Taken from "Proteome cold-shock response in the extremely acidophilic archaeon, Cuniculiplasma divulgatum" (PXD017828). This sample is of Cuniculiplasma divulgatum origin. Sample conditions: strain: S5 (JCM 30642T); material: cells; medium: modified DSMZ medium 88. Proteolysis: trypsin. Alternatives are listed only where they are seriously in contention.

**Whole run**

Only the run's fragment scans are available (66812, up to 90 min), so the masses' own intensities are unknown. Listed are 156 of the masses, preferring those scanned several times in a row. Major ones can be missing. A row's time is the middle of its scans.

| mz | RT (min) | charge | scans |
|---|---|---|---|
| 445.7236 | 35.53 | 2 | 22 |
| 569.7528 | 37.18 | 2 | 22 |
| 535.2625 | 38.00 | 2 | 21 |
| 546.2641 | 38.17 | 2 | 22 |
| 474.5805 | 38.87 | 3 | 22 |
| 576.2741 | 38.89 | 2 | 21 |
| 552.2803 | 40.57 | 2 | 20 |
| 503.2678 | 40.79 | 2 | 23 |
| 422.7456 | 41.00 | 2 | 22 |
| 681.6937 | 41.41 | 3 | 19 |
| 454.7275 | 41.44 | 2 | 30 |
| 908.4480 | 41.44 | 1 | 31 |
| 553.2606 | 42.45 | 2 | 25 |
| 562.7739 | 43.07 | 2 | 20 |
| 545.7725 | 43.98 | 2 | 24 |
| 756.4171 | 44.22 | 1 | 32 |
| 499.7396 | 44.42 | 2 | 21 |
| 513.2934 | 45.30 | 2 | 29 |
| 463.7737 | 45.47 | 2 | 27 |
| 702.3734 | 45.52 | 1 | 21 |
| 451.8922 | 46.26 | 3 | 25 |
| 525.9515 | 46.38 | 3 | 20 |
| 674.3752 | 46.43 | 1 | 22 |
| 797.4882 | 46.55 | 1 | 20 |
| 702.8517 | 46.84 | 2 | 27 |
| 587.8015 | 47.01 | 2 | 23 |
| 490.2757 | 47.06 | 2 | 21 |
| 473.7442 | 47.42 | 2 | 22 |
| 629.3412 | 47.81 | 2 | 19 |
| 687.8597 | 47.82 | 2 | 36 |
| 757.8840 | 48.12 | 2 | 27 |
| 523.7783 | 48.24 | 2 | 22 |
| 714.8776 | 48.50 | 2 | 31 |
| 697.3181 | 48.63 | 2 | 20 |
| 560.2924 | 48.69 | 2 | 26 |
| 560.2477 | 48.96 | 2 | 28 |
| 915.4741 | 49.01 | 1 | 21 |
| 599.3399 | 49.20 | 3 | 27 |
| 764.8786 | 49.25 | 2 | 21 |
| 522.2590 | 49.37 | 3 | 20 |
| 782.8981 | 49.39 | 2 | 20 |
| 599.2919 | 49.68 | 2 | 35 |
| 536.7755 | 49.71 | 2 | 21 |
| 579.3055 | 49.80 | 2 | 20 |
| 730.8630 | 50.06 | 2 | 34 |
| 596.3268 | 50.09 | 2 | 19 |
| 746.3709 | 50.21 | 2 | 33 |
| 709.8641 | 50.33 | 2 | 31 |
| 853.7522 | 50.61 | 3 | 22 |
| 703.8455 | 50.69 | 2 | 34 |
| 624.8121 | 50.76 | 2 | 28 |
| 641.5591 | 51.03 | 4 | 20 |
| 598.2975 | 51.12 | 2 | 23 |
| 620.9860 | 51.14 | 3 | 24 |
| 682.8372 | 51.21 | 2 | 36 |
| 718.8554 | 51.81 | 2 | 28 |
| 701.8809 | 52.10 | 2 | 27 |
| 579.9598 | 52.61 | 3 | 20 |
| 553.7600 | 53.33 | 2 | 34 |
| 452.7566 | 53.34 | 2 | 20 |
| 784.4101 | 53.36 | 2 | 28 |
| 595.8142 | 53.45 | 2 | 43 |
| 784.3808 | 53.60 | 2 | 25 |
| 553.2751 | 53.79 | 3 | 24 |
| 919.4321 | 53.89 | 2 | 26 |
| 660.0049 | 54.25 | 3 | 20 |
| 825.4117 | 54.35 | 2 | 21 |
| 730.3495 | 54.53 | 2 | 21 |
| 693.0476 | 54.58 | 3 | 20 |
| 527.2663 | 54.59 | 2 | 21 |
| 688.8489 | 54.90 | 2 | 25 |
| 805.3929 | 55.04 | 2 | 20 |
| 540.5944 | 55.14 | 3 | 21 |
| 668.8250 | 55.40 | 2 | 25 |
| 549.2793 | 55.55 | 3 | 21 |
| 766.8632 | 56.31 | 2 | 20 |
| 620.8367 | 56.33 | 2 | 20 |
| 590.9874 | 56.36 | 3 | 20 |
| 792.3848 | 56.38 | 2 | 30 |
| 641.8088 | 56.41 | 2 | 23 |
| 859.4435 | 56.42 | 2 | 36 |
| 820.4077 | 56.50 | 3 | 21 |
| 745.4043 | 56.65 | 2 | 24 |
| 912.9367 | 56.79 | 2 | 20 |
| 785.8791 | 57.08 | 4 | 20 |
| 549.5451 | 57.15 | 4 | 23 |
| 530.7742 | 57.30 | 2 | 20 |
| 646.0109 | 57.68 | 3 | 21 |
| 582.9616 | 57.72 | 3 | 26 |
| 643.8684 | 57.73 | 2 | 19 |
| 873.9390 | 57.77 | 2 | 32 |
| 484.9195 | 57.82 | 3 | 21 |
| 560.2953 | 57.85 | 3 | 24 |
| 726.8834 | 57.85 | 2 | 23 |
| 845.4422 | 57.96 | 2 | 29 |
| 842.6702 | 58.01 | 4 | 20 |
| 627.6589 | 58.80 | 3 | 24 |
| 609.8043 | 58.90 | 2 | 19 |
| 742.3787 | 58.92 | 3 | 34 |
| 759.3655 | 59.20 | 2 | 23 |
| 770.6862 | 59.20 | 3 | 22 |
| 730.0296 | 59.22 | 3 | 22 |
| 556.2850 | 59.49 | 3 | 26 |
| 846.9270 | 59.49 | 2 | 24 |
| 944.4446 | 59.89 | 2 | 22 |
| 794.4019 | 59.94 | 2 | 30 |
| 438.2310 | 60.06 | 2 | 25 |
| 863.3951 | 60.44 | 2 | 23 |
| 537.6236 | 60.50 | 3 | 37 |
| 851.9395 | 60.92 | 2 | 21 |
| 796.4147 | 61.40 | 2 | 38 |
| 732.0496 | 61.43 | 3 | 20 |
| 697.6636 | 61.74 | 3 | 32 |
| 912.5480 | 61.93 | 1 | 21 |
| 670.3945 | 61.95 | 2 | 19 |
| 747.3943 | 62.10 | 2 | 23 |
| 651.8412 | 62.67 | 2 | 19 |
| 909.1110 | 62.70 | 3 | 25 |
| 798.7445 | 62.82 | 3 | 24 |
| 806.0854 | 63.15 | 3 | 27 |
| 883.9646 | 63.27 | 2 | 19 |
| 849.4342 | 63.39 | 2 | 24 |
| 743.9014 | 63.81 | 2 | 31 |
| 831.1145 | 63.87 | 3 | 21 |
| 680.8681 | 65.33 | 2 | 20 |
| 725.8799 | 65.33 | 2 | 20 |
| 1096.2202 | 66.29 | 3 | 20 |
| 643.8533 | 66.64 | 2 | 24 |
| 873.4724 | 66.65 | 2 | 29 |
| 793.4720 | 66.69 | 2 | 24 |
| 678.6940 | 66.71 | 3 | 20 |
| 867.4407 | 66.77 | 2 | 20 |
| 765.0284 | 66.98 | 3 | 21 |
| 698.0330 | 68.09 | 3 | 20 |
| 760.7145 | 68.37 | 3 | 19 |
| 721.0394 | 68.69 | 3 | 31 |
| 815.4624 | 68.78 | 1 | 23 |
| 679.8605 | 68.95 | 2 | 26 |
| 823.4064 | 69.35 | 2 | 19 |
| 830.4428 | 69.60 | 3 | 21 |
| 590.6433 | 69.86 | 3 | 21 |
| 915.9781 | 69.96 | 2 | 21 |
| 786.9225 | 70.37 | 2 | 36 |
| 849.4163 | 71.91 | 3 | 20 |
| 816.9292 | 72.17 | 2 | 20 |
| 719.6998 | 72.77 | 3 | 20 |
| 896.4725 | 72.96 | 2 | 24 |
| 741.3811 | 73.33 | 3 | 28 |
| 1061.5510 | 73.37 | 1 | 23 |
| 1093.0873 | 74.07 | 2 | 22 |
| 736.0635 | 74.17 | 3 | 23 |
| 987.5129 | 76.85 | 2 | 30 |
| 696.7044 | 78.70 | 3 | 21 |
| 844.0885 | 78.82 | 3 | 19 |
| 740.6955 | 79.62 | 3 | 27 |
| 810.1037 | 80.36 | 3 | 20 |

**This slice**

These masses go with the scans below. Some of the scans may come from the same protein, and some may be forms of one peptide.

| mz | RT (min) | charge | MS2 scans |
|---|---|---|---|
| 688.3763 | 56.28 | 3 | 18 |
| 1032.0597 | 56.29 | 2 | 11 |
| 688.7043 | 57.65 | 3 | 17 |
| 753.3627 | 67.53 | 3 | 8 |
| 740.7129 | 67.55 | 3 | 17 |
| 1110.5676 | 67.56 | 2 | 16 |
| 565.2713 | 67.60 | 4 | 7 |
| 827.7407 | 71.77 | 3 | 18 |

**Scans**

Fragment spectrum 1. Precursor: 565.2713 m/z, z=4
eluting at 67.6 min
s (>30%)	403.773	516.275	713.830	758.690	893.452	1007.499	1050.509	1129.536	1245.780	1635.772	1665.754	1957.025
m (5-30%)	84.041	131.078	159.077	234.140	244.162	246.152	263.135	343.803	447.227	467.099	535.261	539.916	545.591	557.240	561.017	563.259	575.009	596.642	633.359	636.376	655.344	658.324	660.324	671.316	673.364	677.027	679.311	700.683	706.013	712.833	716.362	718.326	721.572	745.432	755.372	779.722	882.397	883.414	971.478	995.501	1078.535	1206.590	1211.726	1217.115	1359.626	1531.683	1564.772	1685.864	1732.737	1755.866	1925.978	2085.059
Potential peptides:
1. SASAGLDTVVLQANPNYWVSK + a calcium ion in place of two protons (+37.947 Da) (site open): toss-up
Source protein: PepT family ABC transporter substrate-binding component (CSP5_1067, A0A1N5UQ54), if the peptide is right
Annotation: 893.452: y(7) | 1050.509: y(19)^2+ | 1007.499: y(8) | 447.227: y(7)^2+ | 1206.590: y(10) | 1078.535: y(9) | 971.478: y(17)^2+ | 561.017: prec-NH3^4+ | 159.077: b(2)

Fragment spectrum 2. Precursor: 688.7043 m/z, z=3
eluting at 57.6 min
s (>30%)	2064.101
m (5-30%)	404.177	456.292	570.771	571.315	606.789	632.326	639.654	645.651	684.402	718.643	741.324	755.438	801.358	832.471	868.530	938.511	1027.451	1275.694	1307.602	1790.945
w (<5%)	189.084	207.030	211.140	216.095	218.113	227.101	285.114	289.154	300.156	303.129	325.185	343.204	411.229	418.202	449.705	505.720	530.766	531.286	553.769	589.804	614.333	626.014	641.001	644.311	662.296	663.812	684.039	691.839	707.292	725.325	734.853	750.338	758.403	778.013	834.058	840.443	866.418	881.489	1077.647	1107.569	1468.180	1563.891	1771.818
Potential peptides:
1. STNTPSSLQAPHIQ[Deamidated]EIVIK: long shot
Source protein: PepT family ABC transporter substrate-binding component (CSP5_1067, A0A1N5UQ54), if the peptide is right
Annotation: 2064.101: prec | 938.511: y(17)^2+ | 404.177: b(4) | 881.489: y(16)^2+ | 1077.647: y(9) | 189.084: b(2) | 1563.891: y(14) | 285.114: b(3)-H2O | 303.129: b(3) | 626.014: y(17)^3+

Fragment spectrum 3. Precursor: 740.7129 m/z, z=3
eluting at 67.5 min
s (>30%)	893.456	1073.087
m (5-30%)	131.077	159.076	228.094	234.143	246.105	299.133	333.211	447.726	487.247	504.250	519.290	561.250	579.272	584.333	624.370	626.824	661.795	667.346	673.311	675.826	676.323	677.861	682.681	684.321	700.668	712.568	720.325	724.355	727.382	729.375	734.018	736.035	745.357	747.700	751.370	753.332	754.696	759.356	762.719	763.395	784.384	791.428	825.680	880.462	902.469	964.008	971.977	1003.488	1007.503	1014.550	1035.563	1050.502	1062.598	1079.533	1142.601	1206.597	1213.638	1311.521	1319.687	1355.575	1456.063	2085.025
Potential peptides:
1. SASAGLDTVVLQANPNYWVSK: near certain
Source protein: PepT family ABC transporter substrate-binding component (CSP5_1067, A0A1N5UQ54)
Annotation: 893.456: y(7) | 1007.503: y(8) | 1206.597: y(10) | 1213.638: b(13) | 159.076: b(2) | 234.143: y(2) | 784.384: b(9)-H2O | 1142.601: b(12) | 519.290: y(4) | 1319.687: y(11) | 228.094: b(3)-H2O | 299.133: b(4)-H2O | 246.105: b(3) | 1014.550: b(11) | 333.211: y(3) | 487.247: b(6) | 504.250: y(8)^2+

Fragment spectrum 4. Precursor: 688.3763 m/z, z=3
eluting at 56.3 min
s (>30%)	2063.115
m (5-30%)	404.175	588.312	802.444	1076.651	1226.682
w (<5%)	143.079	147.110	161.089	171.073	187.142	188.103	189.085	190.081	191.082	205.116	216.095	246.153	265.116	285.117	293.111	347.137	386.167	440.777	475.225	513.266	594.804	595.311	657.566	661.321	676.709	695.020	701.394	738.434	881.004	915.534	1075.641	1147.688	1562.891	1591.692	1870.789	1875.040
Potential peptides:
1. STNTPSSLQAPHIQEIVIK: very likely
Source protein: PepT family ABC transporter substrate-binding component (CSP5_1067, A0A1N5UQ54)
Annotation: 2063.115: prec | 404.175: b(4) | 1076.651: y(9) | 1875.040: y(17) | 881.004: y(16)^2+ | 1562.891: y(14) | 386.167: b(4)-H2O | 738.434: y(13)^2+ | 189.085: b(2) | 171.073: b(2)-H2O | 1147.688: y(10) | 285.117: b(3)-H2O | 147.110: y(1)

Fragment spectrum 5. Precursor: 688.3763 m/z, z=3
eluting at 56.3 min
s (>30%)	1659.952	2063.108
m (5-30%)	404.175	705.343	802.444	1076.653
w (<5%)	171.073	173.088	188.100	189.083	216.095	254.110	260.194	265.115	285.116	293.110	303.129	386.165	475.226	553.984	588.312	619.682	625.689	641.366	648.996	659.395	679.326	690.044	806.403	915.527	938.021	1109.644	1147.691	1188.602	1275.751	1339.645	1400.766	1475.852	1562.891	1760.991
The same precursor as scan 4 and at about the same time. Shared peaks include scan 4's b(2), b(4), y(9), y(10) and y(14).
Potential peptides:
1. STNTPSSLQAPHIQEIVIK: near certain
Source protein: PepT family ABC transporter substrate-binding component (CSP5_1067, A0A1N5UQ54)
Annotation: 2063.108: prec | 1659.952: y(15) | 404.175: b(4) | 1076.653: y(9) | 1760.991: y(16) | 1562.891: y(14) | 1147.691: y(10) | 938.021: y(17)^2+ | 189.083: b(2) | 1275.751: y(11) | 386.165: b(4)-H2O | 1475.852: y(13) | 303.129: b(3) | 260.194: y(2) | 285.116: b(3)-H2O | 171.073: b(2)-H2O

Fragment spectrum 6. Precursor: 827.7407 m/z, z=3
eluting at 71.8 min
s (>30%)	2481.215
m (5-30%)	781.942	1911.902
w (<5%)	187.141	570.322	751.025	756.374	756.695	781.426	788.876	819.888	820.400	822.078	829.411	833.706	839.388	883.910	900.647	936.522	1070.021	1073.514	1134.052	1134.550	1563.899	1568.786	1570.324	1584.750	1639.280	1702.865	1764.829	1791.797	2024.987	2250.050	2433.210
Potential peptides:
1. TLQNLFSTLDFQSSAVQAHDMK: very likely
Source protein: PepT family ABC transporter substrate-binding component (CSP5_1067, A0A1N5UQ54)
Annotation: 2481.215: prec | 1911.902: y(17) | 1070.021: y(19)^2+ | 570.322: b(5) | 1764.829: y(16) | 1134.550: y(20)^2+ M+1 | 756.374: y(20)^3+ | 2024.987: y(18) | 187.141: a(2) | 822.078: prec-NH3^3+ | 1134.052: y(20)^2+ | 2250.050: y(20)-NH3 | 839.388: y(15)^2+ | 788.876: y(14)^2+ | 1073.514: y(10)

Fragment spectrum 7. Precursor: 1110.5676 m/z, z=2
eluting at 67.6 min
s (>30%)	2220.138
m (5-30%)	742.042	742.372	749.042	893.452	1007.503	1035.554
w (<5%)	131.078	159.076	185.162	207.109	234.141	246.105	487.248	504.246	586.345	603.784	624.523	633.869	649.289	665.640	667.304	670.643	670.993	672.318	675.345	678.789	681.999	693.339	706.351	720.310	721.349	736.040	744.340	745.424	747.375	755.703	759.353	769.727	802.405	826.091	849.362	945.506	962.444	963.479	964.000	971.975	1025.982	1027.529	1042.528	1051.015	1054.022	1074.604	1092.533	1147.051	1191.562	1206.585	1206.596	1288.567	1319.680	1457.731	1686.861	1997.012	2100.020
The same neutral mass as scan 3, at another charge and at about the same time. The peaks in common include that scan's b(2), b(3), b(6), y(2), y(7), y(8), y(10) and y(11).
Potential peptides:
1. SASAGLDTVVLQANPNYWVSK: very likely
Source protein: PepT family ABC transporter substrate-binding component (CSP5_1067, A0A1N5UQ54)
Annotation: 2220.138: prec | 893.452: y(7) | 1007.503: y(8) | 234.141: y(2) | 159.076: b(2) | 246.105: b(3) | 1206.585: y(10) | 802.405: b(9) | 1319.680: y(11) | 487.248: b(6)

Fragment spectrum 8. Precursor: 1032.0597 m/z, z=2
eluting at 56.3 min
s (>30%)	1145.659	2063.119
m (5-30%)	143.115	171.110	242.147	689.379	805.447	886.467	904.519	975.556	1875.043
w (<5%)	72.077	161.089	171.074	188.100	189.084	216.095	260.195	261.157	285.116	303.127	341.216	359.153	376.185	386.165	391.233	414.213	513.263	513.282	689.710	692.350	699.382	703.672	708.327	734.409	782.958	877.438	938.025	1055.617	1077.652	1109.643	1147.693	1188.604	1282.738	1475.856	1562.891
Same neutral mass as scan 4, in a different charge state and at about the same time. Shared peaks include that scan's b(2), y(10), y(14) and y(17).
Potential peptides:
1. STNTPSSLQAPHIQEIVIK: very likely
Source protein: PepT family ABC transporter substrate-binding component (CSP5_1067, A0A1N5UQ54)
Annotation: 2063.119: prec | 1875.043: y(17) | 1562.891: y(14) | 1475.856: y(13) | 189.084: b(2) | 386.165: b(4)-H2O | 260.195: y(2) | 285.116: b(3)-H2O | 938.025: y(17)^2+ | 1147.693: y(10) | 171.074: b(2)-H2O | 303.127: b(3)

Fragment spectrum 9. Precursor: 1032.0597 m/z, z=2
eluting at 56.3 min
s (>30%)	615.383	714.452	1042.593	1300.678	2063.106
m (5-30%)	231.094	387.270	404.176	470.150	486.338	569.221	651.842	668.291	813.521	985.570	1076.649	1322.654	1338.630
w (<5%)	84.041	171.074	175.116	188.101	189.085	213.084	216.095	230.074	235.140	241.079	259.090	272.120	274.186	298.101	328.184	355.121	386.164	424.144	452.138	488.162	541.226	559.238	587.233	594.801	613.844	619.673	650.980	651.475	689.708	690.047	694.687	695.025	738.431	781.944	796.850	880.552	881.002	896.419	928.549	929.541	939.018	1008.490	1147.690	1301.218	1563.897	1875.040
Same precursor as scan 8 and at about the same time. Recurring here: scan 8's b(2), y(10) and y(17).
Potential peptides:
1. STNTPSSLQAPHIQEIVIK: very likely
Source protein: PepT family ABC transporter substrate-binding component (CSP5_1067, A0A1N5UQ54)
Annotation: 2063.106: prec | 1076.649: y(9) | 404.176: b(4) | 881.002: y(16)^2+ | 1875.040: y(17) | 1147.690: y(10) | 781.944: y(14)^2+ | 189.085: b(2) | 386.164: b(4)-H2O | 171.074: b(2)-H2O | 738.431: y(13)^2+

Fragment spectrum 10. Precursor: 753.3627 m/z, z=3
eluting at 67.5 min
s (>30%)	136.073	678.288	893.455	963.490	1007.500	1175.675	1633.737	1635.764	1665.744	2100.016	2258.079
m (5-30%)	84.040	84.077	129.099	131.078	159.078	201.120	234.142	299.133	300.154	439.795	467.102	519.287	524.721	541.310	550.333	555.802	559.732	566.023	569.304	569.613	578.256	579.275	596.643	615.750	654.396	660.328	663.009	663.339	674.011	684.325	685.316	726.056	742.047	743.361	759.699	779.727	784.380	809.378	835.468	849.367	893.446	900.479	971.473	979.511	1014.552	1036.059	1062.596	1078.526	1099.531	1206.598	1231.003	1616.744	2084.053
Potential peptides:
1. SASAGLDTVVLQANPNYWVSK with a calcium ion in place of two protons (+37.947 Da); the site is not settled: toss-up
Source protein: PepT family ABC transporter substrate-binding component (CSP5_1067, A0A1N5UQ54), if the peptide is right
Annotation: 893.455: y(7) | 2100.016: y(19) | 2258.079: prec | 136.073: imm(Y) | 1007.500: y(8) | 1078.526: y(9) | 660.328: y(11)^2+ | 971.473: y(17)^2+ | 234.142: y(2) | 159.078: b(2) | 519.287: y(4) | 299.133: b(4)-H2O | 1206.598: y(10)

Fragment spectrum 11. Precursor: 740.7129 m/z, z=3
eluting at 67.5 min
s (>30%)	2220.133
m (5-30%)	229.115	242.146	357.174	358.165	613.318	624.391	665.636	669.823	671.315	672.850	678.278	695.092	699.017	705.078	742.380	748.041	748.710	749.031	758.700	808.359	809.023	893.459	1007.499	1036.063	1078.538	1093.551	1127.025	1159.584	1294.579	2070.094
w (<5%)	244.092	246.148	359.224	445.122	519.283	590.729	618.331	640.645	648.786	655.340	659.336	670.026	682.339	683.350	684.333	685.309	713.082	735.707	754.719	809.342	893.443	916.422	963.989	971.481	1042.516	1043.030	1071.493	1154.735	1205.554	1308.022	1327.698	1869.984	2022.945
Potential peptides:
1. SASAGLDTVVLQANPNYWVSK: toss-up
Source protein: PepT family ABC transporter substrate-binding component (CSP5_1067, A0A1N5UQ54), if the peptide is right
Annotation: 2220.133: prec | 893.459: y(7) | 1007.499: y(8) | 1078.538: y(9) | 1327.698: b(14)

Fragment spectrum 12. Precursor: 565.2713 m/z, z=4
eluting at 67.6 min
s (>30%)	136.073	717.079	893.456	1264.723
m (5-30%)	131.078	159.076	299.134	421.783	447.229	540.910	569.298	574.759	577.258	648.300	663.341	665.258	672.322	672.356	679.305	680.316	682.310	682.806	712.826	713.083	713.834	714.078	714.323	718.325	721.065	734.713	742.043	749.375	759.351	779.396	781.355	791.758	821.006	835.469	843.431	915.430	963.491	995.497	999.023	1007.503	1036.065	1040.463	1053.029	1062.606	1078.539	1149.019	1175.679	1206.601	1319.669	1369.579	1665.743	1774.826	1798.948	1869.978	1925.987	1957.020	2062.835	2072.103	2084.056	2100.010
Potential peptides:
1. SASAGLDTVVLQANPNYWVSK plus a calcium ion in place of two protons (+37.947 Da), site not determined: toss-up
Source protein: PepT family ABC transporter substrate-binding component (CSP5_1067, A0A1N5UQ54), if the peptide is right
Annotation: 136.073: imm(Y) | 893.456: y(7) | 2100.010: y(19) | 1007.503: y(8) | 447.229: y(7)^2+ | 1078.539: y(9) | 159.076: b(2) | 299.134: b(4)-H2O | 1206.601: y(10) | 1319.669: y(11)

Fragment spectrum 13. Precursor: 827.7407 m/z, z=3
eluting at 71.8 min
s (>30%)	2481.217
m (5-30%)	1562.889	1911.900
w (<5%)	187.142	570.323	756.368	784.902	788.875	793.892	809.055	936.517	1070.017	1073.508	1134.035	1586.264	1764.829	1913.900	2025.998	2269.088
Same precursor as scan 6 and at about the same time. Shared peaks include scan 6's b(5), y(10), y(14)^2+, y(16), y(17), y(19)^2+, y(20)^2+ and y(20)^3+.
Potential peptides:
1. TLQNLFSTLDFQSSAVQAHDMK: very likely
Source protein: PepT family ABC transporter substrate-binding component (CSP5_1067, A0A1N5UQ54)
Annotation: 2481.217: prec | 1911.900: y(17) | 187.142: a(2) | 1070.017: y(19)^2+ | 1764.829: y(16) | 1073.508: y(10) | 756.368: y(20)^3+ | 1134.035: y(20)^2+ | 570.323: b(5) | 788.875: y(14)^2+

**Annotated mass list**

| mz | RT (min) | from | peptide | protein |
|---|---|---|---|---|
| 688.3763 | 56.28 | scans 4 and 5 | STNTPSSLQAPHIQEIVIK | PepT family ABC transporter substrate-binding component (A0A1N5UQ54) |
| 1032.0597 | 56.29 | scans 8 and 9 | STNTPSSLQAPHIQEIVIK | PepT family ABC transporter substrate-binding component (A0A1N5UQ54) |
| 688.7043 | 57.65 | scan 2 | STNTPSSLQAPHIQ[Deamidated]EIVIK (only a guess) | PepT family ABC transporter substrate-binding component (A0A1N5UQ54), if the peptide is right |
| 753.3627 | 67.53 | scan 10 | SASAGLDTVVLQANPNYWVSK with a calcium ion in place of two protons (+37.947 Da); the site is not settled (only a guess) | PepT family ABC transporter substrate-binding component (A0A1N5UQ54), if the peptide is right |
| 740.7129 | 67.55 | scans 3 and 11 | SASAGLDTVVLQANPNYWVSK | PepT family ABC transporter substrate-binding component (A0A1N5UQ54) |
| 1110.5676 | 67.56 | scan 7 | SASAGLDTVVLQANPNYWVSK | PepT family ABC transporter substrate-binding component (A0A1N5UQ54) |
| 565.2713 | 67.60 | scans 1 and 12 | SASAGLDTVVLQANPNYWVSK with a calcium ion in place of two protons (+37.947 Da) (unlocalised) (only a guess) | PepT family ABC transporter substrate-binding component (A0A1N5UQ54), if the peptide is right |
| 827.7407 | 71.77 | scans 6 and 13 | TLQNLFSTLDFQSSAVQAHDMK | PepT family ABC transporter substrate-binding component (A0A1N5UQ54) |

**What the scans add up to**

- Scans 3, 4, 5, 6, 7, 8, 9 and 13: 3 peptides of PepT family ABC transporter substrate-binding component (CSP5_1067, A0A1N5UQ54). These scans cover residues 278-317 and 573-594 of its 680 residues. Scans 1, 2, 10, 11 and 12 may belong here too.